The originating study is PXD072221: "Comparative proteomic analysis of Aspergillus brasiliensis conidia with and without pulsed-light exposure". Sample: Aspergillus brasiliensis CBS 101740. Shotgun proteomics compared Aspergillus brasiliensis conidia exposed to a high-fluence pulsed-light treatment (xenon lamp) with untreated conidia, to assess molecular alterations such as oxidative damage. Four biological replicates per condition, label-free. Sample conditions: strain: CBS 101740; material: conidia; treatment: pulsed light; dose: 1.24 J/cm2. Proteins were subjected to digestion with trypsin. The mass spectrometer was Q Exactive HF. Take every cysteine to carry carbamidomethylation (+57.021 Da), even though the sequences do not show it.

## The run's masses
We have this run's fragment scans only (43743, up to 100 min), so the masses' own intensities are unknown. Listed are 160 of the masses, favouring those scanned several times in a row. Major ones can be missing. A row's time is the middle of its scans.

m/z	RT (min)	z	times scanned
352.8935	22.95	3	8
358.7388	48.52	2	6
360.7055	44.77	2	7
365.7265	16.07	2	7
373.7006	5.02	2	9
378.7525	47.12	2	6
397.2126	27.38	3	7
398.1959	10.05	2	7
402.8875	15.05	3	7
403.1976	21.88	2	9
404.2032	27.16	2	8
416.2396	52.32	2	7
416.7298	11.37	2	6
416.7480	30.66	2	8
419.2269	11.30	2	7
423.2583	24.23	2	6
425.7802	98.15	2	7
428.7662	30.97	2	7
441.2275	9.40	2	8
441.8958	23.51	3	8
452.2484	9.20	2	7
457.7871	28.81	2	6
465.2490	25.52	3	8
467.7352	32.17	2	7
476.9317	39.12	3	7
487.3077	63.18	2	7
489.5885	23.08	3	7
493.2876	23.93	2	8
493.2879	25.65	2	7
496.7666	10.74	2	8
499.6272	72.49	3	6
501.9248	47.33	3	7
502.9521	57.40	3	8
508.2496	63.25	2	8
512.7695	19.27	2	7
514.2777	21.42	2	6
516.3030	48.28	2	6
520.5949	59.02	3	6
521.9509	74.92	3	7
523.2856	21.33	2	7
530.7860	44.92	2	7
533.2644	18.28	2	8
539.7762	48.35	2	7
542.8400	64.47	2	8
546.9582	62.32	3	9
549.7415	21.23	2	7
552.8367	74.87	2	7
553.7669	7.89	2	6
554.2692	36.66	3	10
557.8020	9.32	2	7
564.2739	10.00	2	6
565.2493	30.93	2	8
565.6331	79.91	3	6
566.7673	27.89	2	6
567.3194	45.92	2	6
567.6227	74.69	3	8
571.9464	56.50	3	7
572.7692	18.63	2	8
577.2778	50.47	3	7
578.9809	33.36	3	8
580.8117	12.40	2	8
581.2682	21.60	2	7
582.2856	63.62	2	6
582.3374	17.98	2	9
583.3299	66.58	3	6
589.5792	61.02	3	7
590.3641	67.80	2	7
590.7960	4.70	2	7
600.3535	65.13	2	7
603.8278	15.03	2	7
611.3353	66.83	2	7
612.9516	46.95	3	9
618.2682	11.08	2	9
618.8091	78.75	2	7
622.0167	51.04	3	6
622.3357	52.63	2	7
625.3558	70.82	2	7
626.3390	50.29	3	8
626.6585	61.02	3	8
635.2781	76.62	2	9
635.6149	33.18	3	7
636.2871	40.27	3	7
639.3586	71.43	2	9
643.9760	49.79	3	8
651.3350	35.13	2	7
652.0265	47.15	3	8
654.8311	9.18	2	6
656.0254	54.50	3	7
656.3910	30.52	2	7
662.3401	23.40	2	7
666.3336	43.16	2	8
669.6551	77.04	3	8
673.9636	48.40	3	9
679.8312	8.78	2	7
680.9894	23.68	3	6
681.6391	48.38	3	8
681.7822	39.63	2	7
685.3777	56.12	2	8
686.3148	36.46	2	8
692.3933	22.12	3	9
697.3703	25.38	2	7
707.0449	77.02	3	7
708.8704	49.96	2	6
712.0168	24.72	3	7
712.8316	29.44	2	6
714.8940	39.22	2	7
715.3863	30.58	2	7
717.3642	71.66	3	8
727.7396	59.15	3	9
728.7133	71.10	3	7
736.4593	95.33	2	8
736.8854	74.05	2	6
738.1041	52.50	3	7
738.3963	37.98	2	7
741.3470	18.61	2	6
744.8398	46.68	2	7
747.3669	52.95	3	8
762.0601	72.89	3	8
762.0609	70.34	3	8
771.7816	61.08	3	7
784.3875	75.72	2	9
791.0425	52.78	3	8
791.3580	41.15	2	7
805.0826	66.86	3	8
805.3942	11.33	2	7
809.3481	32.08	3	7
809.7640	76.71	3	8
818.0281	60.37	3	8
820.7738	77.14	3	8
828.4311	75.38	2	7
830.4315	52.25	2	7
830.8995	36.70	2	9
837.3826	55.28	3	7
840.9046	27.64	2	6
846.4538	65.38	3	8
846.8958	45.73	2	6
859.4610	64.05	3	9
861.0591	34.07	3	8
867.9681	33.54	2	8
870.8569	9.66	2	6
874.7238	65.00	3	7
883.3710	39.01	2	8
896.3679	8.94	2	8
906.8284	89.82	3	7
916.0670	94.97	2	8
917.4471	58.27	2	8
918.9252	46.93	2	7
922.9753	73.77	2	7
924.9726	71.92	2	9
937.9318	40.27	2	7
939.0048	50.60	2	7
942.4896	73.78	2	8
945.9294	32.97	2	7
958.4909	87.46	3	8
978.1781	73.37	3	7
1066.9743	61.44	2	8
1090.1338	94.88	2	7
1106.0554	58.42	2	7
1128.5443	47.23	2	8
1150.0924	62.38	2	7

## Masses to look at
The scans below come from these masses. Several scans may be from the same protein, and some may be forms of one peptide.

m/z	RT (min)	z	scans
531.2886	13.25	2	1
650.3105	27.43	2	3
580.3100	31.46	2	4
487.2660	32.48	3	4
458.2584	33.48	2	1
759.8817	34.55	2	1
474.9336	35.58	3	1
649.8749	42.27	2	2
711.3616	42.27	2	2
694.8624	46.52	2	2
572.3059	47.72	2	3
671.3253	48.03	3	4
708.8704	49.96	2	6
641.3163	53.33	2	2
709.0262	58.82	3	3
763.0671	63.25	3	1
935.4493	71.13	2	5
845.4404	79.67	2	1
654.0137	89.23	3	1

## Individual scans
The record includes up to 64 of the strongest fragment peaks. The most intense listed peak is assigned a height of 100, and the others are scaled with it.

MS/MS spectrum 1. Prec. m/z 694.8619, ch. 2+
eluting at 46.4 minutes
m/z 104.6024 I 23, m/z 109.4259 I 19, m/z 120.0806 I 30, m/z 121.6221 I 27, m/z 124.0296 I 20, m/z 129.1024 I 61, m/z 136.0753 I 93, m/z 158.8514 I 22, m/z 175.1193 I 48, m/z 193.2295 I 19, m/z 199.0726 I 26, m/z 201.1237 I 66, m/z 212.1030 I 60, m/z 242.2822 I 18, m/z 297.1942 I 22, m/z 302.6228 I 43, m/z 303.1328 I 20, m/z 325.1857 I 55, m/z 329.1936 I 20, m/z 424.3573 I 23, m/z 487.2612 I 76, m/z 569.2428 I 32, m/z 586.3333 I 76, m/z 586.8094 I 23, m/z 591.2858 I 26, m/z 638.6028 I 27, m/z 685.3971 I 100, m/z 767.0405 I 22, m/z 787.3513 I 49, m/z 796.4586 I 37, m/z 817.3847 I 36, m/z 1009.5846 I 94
Marked peaks: Imm-Y at 136.0753, y1 at 175.1193, b2-H2O at 199.0726, internal-PN at 212.1030, internal-PNI at 325.1857, y3 at 329.1936, y5 at 487.2612, y6 at 586.3333, y7 at 685.3971, y10 at 1009.5846
Rank 1: ESYPNIVVGTPGR - near certain

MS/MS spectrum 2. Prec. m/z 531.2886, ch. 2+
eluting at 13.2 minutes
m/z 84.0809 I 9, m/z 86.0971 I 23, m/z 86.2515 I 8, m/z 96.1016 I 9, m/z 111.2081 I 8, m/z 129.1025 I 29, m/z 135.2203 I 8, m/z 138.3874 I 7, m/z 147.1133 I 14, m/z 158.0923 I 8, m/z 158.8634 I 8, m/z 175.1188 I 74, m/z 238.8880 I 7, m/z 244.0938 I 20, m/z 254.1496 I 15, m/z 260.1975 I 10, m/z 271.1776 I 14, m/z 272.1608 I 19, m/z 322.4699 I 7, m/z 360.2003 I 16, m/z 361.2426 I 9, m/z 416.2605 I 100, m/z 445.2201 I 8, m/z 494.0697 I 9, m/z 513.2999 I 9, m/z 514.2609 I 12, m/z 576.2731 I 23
Marked peaks: none
Rank 1: no reliable match

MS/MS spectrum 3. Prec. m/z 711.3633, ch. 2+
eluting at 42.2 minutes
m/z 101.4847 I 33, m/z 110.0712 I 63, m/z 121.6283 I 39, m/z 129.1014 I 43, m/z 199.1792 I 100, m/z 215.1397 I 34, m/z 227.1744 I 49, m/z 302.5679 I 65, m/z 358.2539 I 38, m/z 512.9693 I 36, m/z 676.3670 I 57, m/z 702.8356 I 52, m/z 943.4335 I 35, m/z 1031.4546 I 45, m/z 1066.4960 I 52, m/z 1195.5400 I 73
Marked peaks: y1-H2O at 129.1014, a2 at 199.1792, b2 at 227.1744, precursor-NH3(2+) at 702.8356, y9 at 1066.4960, y10 at 1195.5400
Rank 1: ILEEFEQVTGEK - toss-up

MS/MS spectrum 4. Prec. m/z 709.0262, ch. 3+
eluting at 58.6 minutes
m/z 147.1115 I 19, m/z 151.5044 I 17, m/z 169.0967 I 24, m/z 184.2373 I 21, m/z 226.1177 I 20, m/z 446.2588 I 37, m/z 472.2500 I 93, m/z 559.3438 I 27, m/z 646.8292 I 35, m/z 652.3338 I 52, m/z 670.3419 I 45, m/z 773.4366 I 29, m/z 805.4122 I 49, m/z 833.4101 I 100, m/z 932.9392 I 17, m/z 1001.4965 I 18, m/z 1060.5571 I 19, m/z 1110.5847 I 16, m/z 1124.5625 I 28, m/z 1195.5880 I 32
Marked peaks: y1 at 147.1115, internal-PA at 169.0967, internal-PAG at 226.1177, y4 at 446.2588, b4 at 472.2500, y5 at 559.3438, y12(2+) at 646.8292, b6-H2O at 652.3338, b6 at 670.3419, y7 at 773.4366, a7 at 805.4122, b7 at 833.4101, b9 at 1001.4965, y10-CH4SO at 1060.5571, y10 at 1124.5625, y11 at 1195.5880
Rank 1: VRTDPTYPAGFM[+15.9949]DVIGIEK - near certain

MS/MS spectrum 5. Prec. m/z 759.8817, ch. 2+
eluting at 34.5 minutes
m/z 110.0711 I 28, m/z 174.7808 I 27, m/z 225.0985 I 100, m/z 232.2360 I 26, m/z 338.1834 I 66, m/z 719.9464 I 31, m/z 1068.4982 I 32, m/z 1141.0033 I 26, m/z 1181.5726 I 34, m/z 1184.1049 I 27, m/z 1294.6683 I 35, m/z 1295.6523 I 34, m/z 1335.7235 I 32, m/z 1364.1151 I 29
Marked peaks: Imm-H at 110.0711, b2 at 225.0985, b3 at 338.1834, y9 at 1068.4982, y10 at 1181.5726, y11 at 1294.6683
Rank 1: SHILNTYDEALSR - very likely

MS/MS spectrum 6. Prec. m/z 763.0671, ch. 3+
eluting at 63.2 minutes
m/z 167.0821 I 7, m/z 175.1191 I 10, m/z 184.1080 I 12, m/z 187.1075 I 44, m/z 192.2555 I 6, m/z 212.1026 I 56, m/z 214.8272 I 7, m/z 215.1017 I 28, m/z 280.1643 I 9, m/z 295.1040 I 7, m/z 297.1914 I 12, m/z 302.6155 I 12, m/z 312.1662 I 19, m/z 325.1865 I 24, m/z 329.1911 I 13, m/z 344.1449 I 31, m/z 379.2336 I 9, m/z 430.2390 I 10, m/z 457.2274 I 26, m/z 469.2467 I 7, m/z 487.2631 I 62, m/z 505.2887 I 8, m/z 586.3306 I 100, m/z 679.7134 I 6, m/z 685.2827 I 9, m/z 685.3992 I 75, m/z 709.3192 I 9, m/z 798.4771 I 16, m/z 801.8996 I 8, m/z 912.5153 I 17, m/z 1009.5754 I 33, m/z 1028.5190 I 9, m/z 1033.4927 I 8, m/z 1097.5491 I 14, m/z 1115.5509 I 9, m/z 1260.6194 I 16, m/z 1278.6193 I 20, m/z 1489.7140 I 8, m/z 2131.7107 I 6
Against scan 1, this peptide measures about 898.47 Da heavier. Shared peaks include that scan's y1, y3, y5, y6, y7 and y10.
Marked peaks: y1 at 175.1191, internal-PN-CO at 184.1080, a2 at 187.1075, internal-PN at 212.1026, b2 at 215.1017, y3-NH3 at 312.1662, internal-PNI at 325.1865, y3 at 329.1911, b3 at 344.1449, y4 at 430.2390, b4 at 457.2274, y5-H2O at 469.2467, y5 at 487.2631, y10(2+) at 505.2887, y6 at 586.3306, y7 at 685.3992, y8 at 798.4771, b14(2+) at 801.8996, y9 at 912.5153, y10 at 1009.5754, b9 at 1028.5190, b10-H2O at 1097.5491, b10 at 1115.5509, b11-H2O at 1260.6194, b11 at 1278.6193, b13 at 1489.7140
Rank 1: DVELLSNKESYPNIVVGTPGR - near certain

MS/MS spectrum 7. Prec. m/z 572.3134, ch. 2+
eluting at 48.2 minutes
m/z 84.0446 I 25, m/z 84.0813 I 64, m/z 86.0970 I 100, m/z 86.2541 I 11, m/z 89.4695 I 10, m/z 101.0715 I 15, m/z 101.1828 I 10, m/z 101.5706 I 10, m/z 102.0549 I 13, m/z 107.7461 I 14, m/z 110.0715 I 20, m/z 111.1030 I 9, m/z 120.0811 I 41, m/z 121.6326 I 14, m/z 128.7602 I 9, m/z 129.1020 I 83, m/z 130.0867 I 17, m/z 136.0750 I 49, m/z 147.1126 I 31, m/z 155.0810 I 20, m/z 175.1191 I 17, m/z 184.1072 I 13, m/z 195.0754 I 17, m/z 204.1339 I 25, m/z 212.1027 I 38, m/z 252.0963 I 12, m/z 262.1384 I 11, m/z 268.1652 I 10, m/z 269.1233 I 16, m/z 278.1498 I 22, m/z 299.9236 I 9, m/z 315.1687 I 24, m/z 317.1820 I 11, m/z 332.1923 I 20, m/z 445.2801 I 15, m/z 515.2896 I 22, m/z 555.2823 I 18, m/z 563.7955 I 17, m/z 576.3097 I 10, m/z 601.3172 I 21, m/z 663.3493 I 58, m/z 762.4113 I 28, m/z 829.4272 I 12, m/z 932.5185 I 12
Marked peaks: Imm-Q-NH3 at 84.0446, Imm-K-NH3 at 84.0813, Imm-L/I at 86.0970, Imm-Q at 101.0715, y1-H2O at 129.1020, y1-NH3 at 130.0867, y1 at 147.1126, internal-PG at 155.0810, a2 at 184.1072, b2-NH3 at 195.0754, y2 at 204.1339, b2 at 212.1027, b3-NH3 at 252.0963, internal-PGL at 268.1652, b3 at 269.1233, y3-NH3 at 315.1687, y3 at 332.1923, y4 at 445.2801, y10(2+) at 515.2896, precursor-NH3(2+) at 563.7955, y5 at 576.3097, y6 at 663.3493, y7 at 762.4113, y9 at 932.5185
Rank 1: NPGLVSMIQGK - near certain

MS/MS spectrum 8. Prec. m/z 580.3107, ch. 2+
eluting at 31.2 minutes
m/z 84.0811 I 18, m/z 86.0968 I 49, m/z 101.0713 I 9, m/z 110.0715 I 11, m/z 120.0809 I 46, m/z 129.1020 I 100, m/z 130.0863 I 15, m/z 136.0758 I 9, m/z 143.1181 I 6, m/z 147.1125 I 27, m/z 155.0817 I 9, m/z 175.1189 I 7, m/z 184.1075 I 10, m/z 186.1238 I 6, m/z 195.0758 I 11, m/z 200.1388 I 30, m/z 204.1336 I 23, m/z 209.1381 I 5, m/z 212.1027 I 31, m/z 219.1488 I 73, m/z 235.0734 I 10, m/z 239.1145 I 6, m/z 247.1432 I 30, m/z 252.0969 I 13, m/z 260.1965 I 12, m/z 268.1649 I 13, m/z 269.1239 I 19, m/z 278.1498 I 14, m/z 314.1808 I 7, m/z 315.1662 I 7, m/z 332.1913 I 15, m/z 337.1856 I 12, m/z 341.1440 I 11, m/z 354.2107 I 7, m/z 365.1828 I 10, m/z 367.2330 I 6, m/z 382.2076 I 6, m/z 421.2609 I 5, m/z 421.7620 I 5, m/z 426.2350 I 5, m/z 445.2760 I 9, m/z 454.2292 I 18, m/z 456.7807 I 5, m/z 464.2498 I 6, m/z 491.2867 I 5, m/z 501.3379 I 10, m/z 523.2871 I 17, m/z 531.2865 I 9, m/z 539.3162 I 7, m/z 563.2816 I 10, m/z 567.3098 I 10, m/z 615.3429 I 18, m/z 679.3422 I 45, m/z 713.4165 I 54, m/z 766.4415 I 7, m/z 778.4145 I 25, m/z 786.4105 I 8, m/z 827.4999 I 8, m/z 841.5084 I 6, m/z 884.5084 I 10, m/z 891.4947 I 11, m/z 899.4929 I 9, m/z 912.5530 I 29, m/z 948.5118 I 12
Relative to scan 7, this peptide measures about 15.99 Da heavier. Recurring here: scan 7's b2, b3, y1, y2, y3 and y4. Moved by the same mass, divided by the ion's charge: that scan's y6 to 679.3422, y7 to 778.4145, y9 to 948.5118, y10(2+) to 523.2871.
Marked peaks: Imm-K-NH3 at 84.0811, Imm-L/I at 86.0968, Imm-Q at 101.0713, y1-H2O at 129.1020, y1-NH3 at 130.0863, y1 at 147.1125, a2 at 184.1075, y2-H2O at 186.1238, b2-NH3 at 195.0758, y2 at 204.1336, b2 at 212.1027, b3-NH3 at 252.0969, internal-PGL at 268.1649, b3 at 269.1239, y3-H2O at 314.1808, y3-NH3 at 315.1662, y3 at 332.1913, a4 at 354.2107, b4-NH3 at 365.1828, internal-PGLV at 367.2330, b4 at 382.2076, y4 at 445.2760, b5-NH3 at 464.2498, y10-CH4SO(2+) at 491.2867, y10(2+) at 523.2871, y6-CH4SO at 615.3429, y6 at 679.3422, y7 at 778.4145, y8-CH4SO at 827.4999, y8 at 891.4947, y9 at 948.5118
Rank 1: NPGLVSM[+15.9949]IQGK - near certain
Likely interfering peptide: FVAKPDQLIK, 2+, precursor 579.85. Ions: b2 at 247.1432, y2 at 260.1965, y4 at 501.3379, y6 at 713.4165, b7 at 786.4105, y7 at 841.5084, b8 at 899.4929, y8 at 912.5530

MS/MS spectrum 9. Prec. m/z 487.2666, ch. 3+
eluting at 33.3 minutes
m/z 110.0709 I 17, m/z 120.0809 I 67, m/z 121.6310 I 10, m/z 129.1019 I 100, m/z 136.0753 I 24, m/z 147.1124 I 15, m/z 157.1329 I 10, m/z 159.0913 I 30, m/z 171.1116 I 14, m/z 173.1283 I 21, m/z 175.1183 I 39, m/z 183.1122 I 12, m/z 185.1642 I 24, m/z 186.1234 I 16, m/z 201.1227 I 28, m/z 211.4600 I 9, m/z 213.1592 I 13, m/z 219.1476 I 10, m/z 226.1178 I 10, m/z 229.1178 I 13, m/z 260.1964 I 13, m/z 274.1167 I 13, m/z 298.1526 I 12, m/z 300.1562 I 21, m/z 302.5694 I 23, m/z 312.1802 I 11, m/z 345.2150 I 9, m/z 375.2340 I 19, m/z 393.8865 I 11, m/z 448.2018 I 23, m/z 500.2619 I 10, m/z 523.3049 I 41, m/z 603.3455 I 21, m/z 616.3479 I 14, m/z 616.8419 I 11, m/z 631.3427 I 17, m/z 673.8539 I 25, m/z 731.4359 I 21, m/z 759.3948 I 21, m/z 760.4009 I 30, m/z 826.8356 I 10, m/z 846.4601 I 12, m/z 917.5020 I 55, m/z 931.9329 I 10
Marked peaks: Imm-W at 159.0913, y1 at 175.1183, a2 at 201.1227, b2 at 229.1178, y3 at 375.2340, y9(2+) at 523.3049, y5 at 603.3455, y10(2+) at 616.3479, y11(2+) at 673.8539, y6 at 731.4359, y7 at 846.4601, y8 at 917.5020
Rank 1: IDWKADKDLTVR - near certain

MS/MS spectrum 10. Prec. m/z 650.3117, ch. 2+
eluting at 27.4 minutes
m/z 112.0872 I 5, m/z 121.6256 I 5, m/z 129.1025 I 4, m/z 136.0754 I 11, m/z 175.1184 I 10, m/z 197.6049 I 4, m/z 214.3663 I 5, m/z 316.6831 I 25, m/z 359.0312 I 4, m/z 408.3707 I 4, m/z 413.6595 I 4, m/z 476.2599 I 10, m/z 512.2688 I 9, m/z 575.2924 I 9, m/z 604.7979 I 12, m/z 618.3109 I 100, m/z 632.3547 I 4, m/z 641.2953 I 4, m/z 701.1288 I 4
Marked peaks: Imm-R-NH3 at 112.0872, Imm-Y at 136.0754, y1 at 175.1184, y5(2+) at 316.6831, y4 at 476.2599, y8(2+) at 512.2688, precursor-CH4SO(2+) at 618.3109, y5 at 632.3547, precursor-H2O(2+) at 641.2953
Rank 1: M[+15.9949]EYLDRPGFR - very likely

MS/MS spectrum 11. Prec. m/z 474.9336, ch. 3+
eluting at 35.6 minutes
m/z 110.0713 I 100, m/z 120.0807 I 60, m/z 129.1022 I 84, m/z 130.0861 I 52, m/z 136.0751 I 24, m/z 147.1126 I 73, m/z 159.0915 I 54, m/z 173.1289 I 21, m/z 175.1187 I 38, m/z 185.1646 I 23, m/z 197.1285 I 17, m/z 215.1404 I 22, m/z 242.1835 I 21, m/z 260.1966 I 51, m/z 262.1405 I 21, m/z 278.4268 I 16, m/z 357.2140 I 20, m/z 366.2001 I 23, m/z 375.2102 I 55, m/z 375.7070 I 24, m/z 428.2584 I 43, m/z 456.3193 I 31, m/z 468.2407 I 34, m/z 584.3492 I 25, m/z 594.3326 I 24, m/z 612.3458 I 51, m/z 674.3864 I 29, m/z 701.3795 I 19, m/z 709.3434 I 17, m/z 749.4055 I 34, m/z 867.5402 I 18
Marked peaks: Imm-H at 110.0713, y1-H2O at 129.1022, y1-NH3 at 130.0861, y1 at 147.1126, Imm-W at 159.0915, y2 at 262.1405, y3-H2O at 357.2140, b7-H2O(2+) at 366.2001, b7(2+) at 375.2102, b4 at 428.2584, b8(2+) at 468.2407, a6 at 584.3492, b6-H2O at 594.3326, b6 at 612.3458, y5 at 674.3864, b7 at 749.4055
Rank 1: RLSAPSHWLLDK - near certain

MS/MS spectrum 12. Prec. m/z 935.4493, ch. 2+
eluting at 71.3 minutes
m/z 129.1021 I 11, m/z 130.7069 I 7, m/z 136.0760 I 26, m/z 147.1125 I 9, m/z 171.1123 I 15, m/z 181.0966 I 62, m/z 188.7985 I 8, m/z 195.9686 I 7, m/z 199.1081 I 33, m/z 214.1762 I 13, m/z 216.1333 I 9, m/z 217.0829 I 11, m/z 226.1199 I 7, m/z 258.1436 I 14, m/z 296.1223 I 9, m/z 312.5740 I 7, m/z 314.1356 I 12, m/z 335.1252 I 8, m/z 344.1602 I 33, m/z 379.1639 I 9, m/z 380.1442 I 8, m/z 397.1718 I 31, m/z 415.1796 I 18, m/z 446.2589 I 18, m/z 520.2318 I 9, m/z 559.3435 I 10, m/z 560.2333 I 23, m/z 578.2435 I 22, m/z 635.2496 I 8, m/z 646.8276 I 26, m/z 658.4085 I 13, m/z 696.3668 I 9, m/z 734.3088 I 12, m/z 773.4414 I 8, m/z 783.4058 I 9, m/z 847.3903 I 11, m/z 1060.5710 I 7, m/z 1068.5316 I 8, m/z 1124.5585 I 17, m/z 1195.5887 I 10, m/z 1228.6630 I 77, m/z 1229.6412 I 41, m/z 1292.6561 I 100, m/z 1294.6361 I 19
Compared with scan 4, this peptide measures about 255.17 Da lighter. Shared peaks include that scan's y1, y4, y5, y7, y10, y11 and y12(2+). Moved by the same mass: that scan's b4 to 217.0829 (b2 here), b6 to 415.1796 (b4 here), b7 to 578.2435 (b5 here).
Marked peaks: y1-H2O at 129.1021, Imm-Y at 136.0760, y1 at 147.1125, internal-IG at 171.1123, internal-PT-H2O at 181.0966, internal-PT at 199.1081, b2 at 217.0829, internal-PAG at 226.1199, y2-H2O at 258.1436, b3-H2O at 296.1223, b3 at 314.1356, b4-H2O at 397.1718, b4 at 415.1796, y4 at 446.2589, y5 at 559.3435, b5-H2O at 560.2333, b5 at 578.2435, internal-PAGFM[+15.9949]D at 635.2496, y12(2+) at 646.8276, y6 at 658.4085, y7 at 773.4414, y10 at 1124.5585, y11 at 1195.5887, y12 at 1292.6561
Rank 1: TDPTYPAGFM[+15.9949]DVIGIEK - near certain

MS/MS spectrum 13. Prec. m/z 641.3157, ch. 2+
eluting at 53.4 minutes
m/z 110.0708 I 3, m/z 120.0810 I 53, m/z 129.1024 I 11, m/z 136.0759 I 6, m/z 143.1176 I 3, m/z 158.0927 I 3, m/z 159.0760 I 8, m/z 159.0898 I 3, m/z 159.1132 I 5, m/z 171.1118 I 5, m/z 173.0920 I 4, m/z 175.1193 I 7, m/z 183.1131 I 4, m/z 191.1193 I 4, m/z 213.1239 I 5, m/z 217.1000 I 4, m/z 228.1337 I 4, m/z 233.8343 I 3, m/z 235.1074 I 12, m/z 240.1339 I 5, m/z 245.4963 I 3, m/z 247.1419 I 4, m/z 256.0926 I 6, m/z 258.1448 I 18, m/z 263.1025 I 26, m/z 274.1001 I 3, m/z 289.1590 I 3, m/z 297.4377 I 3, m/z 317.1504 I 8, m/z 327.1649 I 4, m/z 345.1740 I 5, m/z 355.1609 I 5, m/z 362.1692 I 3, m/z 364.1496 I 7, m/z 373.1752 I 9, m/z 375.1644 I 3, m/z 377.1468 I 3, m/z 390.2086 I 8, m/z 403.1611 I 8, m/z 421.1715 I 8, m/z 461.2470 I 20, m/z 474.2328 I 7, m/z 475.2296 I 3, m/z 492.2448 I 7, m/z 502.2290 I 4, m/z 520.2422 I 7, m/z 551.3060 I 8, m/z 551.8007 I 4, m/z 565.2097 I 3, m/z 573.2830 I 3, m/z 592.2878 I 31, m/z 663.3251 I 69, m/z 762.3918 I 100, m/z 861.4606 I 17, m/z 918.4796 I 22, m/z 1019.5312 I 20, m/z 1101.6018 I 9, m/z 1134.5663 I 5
Marked peaks: Imm-F at 120.0810, internal-VA-CO at 143.1176, y1-NH3 at 158.0927, internal-TG at 159.0760, internal-VA at 171.1118, internal-AT at 173.0920, y1 at 175.1193, a2 at 235.1074, internal-TGV-H2O at 240.1339, internal-TGV at 258.1448, b2 at 263.1025, y3 at 289.1590, b3 at 364.1496, y4 at 390.2086, b4-H2O at 403.1611, b4 at 421.1715, y5 at 461.2470, a5 at 492.2448, b5-H2O at 502.2290, b5 at 520.2422, y6 at 592.2878, y7 at 663.3251, y8 at 762.3918, y9 at 861.4606, y10 at 918.4796, y11 at 1019.5312, y12 at 1134.5663
Rank 1: FDTGVVAMATGGR - near certain

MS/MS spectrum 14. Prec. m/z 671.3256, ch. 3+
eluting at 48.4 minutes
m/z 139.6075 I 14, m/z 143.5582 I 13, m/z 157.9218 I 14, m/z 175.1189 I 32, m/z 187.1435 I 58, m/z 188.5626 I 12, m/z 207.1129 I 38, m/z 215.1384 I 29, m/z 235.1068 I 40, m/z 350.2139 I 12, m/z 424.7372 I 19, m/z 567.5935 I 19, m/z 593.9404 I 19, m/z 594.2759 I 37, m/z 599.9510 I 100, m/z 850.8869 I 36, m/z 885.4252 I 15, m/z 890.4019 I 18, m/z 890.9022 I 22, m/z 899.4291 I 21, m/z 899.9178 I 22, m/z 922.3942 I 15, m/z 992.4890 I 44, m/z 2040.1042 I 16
Marked peaks: none
Rank 1: no peptide assigned

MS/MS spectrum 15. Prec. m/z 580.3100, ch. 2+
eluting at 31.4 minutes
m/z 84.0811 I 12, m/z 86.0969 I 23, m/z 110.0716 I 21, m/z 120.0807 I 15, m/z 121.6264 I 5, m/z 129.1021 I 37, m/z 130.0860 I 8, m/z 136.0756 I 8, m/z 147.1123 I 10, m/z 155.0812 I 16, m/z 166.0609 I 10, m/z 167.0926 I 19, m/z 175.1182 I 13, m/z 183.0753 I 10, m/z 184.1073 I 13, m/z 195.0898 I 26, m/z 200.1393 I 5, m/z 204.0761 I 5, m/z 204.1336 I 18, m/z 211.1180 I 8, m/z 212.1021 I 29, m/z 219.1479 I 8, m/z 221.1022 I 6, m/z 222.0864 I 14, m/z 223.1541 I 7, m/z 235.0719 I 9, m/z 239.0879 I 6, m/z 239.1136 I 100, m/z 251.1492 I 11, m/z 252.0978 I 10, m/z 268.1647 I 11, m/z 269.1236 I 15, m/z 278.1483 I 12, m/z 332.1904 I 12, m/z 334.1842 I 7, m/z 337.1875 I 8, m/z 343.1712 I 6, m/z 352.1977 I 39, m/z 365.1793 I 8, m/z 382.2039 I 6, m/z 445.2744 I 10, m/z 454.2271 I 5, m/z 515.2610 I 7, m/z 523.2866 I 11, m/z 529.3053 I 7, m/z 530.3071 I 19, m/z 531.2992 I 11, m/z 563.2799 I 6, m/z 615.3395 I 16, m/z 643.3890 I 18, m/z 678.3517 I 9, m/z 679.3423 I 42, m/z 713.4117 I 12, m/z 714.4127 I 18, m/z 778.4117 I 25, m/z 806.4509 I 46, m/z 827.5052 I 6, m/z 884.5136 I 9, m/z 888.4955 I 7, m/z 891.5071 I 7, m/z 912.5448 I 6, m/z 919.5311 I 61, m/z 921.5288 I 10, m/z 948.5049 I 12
The same precursor as scan 8 and at about the same time. Recurring here: scan 8's b4, y1, y2, y3, y4, y6, y7 and y10(2+).
Marked peaks: Imm-K-NH3 at 84.0811, Imm-L/I at 86.0969, y1-H2O at 129.1021, y1-NH3 at 130.0860, y1 at 147.1123, a2 at 184.1073, y2 at 204.1336, b2 at 212.1021, b3-NH3 at 252.0978, internal-PGL at 268.1647, b3 at 269.1236, y3 at 332.1904, b4-NH3 at 365.1793, b4 at 382.2039, y4 at 445.2744, y10(2+) at 523.2866, y6-CH4SO at 615.3395, y6 at 679.3423, y7-CH4SO at 714.4127, y7 at 778.4117, y9-CH4SO at 884.5136
Rank 1: NPGLVSM[+15.9949]IQGK - near certain

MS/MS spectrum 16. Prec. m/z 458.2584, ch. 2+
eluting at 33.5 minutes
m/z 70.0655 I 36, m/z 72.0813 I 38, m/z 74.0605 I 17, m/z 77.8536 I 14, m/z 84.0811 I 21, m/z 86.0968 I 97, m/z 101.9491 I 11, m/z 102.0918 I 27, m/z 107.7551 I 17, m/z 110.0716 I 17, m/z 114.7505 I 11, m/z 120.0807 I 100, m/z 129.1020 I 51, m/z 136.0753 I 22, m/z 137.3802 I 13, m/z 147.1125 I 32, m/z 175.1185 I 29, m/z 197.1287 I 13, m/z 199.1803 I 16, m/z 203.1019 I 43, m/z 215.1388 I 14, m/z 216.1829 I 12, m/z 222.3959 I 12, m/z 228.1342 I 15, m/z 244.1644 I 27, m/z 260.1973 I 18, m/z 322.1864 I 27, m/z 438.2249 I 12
Marked peaks: none
Rank 1: not identified

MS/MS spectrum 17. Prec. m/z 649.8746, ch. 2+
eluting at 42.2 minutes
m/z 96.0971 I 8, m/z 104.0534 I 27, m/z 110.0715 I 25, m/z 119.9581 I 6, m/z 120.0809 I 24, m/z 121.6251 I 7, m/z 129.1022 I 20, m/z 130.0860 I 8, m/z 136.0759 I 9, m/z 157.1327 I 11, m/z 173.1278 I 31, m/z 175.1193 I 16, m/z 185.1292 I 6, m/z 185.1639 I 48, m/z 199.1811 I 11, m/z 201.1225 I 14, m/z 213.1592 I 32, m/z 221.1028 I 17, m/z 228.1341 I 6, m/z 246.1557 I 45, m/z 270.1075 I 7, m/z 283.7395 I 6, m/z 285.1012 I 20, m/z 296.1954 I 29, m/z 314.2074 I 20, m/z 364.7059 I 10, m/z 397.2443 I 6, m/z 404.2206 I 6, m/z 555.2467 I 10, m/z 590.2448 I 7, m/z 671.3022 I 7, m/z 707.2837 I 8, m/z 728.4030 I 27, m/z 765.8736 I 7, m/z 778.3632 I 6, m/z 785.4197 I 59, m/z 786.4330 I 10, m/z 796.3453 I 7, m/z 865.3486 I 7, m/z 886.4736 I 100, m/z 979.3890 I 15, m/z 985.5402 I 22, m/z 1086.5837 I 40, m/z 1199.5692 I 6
Marked peaks: internal-TV-CO at 173.1278, y1 at 175.1193, a2 at 185.1639, internal-TV at 201.1225, b2 at 213.1592, internal-LN at 228.1341, y2 at 246.1557, b3-H2O at 296.1954, b3 at 314.2074, y7(2+) at 364.7059, y4 at 404.2206, y7 at 728.4030, y8 at 785.4197, y9 at 886.4736, y10 at 985.5402, y11 at 1086.5837
Rank 1: VLTVTGPLNGTAR - near certain

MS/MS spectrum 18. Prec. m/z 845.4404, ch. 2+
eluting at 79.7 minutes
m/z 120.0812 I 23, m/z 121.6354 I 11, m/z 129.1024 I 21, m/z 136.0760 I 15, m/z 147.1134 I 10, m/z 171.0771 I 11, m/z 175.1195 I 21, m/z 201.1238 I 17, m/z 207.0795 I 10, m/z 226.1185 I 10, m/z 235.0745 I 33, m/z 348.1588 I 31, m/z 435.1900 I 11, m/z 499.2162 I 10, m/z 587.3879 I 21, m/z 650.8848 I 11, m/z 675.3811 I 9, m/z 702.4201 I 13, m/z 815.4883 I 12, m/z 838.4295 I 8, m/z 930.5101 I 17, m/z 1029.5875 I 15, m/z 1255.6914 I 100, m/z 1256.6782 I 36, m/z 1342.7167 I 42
Marked peaks: b2-CH4SO at 171.0771, y1 at 175.1195, internal-SL at 201.1238, a2 at 207.0795, b2 at 235.0745, b3 at 348.1588, b4 at 435.1900, y5 at 587.3879, y6 at 702.4201, y7 at 815.4883, y8 at 930.5101, y9 at 1029.5875, y11 at 1255.6914, y12 at 1342.7167
Rank 1: M[+15.9949]SLSPEVDLDSLIVR - near certain

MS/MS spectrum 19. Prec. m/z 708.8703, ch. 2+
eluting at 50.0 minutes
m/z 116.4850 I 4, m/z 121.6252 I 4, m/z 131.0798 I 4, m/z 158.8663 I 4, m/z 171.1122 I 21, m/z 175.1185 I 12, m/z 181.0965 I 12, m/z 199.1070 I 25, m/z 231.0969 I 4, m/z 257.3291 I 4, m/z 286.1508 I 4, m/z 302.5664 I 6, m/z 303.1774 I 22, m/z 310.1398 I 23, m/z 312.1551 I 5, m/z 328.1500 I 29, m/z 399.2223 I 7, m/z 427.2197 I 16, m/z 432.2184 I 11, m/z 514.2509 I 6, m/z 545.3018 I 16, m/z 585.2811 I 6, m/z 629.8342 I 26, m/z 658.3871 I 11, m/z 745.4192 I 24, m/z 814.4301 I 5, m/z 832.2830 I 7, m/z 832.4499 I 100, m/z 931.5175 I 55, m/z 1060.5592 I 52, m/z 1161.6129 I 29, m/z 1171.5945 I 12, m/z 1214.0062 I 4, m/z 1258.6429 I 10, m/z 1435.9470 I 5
Marked peaks: none
Rank 1: no peptide assigned

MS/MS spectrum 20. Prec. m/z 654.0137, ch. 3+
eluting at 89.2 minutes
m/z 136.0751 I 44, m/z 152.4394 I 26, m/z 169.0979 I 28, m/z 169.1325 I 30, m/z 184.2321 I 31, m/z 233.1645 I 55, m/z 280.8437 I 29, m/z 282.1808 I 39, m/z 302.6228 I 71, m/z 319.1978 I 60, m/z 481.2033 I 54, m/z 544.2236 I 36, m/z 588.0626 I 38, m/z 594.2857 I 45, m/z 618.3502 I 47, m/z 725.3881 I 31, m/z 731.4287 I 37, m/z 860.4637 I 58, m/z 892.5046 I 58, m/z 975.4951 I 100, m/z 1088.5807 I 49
Marked peaks: internal-PA at 169.0979, internal-PAI at 282.1808, y3 at 319.1978, b5-H2O at 481.2033, b6-H2O at 594.2857, y6 at 618.3502, b7 at 725.3881, y7 at 731.4287, y8 at 860.4637, y9 at 975.4951, y10 at 1088.5807
Rank 1: ENSPAIIFIDEIDAIATK - very likely

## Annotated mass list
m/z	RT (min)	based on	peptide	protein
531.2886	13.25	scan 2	unlabelled	-
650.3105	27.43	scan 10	M[+15.9949]EYLDRPGFR	Nucleosome assembly protein (A0A1L9UAT6)
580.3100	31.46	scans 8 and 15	NPGLVSM[+15.9949]IQGK	Nucleosome assembly protein (A0A1L9UAT6)
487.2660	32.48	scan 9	IDWKADKDLTVR	Nucleosome assembly protein (A0A1L9UAT6)
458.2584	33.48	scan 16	unlabelled	-
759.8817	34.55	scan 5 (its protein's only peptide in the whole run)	SHILNTYDEALSR	EF-hand domain-containing protein (A0A1L9V2R1) (rests on one peptide)
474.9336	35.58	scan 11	RLSAPSHWLLDK	40S ribosomal protein S4 (A0A1L9V2R0)
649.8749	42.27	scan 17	VLTVTGPLNGTAR	K Homology domain-containing protein (A0A1L9UMA1)
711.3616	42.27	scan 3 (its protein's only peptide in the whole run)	ILEEFEQVTGEK (uncertain)	NmrA-like domain-containing protein (A0A1L9UKJ2), if the peptide is right (rests on one peptide)
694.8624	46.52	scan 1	ESYPNIVVGTPGR	ATP-dependent RNA helicase SUB2 (A0A1L9UE91)
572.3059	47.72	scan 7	NPGLVSMIQGK	Nucleosome assembly protein (A0A1L9UAT6)
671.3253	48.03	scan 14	unlabelled	-
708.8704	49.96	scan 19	unlabelled	-
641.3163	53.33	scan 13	FDTGVVAMATGGR	40S ribosomal protein S4 (A0A1L9V2R0)
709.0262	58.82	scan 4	VRTDPTYPAGFM[+15.9949]DVIGIEK	40S ribosomal protein S4 (A0A1L9V2R0)
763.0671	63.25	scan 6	DVELLSNKESYPNIVVGTPGR	ATP-dependent RNA helicase SUB2 (A0A1L9UE91)
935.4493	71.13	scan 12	TDPTYPAGFM[+15.9949]DVIGIEK	40S ribosomal protein S4 (A0A1L9V2R0)
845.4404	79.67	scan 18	M[+15.9949]SLSPEVDLDSLIVR	26S proteasome regulatory subunit 6B homolog (A0A1L9UWL8)
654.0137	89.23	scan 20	ENSPAIIFIDEIDAIATK	26S proteasome regulatory subunit 6B homolog (A0A1L9UWL8)

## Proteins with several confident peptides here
- Scans 1 and 6: 2 peptides of ATP-dependent RNA helicase SUB2 (ASPBRDRAFT_129965, A0A1L9UE91). These scans cover residues 169-189 of its 440 residues.
- Scans 4, 11, 12 and 13: 4 peptides of 40S ribosomal protein S4 (ASPBRDRAFT_51000, A0A1L9V2R0). These scans cover residues 11-22, 76-94 and 175-187 of its 258 residues.
- Scans 7, 8, 9, 10 and 15: 3 peptides of Nucleosome assembly protein (ASPBRDRAFT_659363, A0A1L9UAT6). These scans cover residues 60-70, 212-221 and 263-274 of its 402 residues.
- Scans 18 and 20: 2 peptides of 26S proteasome regulatory subunit 6B homolog (ASPBRDRAFT_51768, A0A1L9UWL8). These scans cover residues 257-274 and 354-368 of its 486 residues.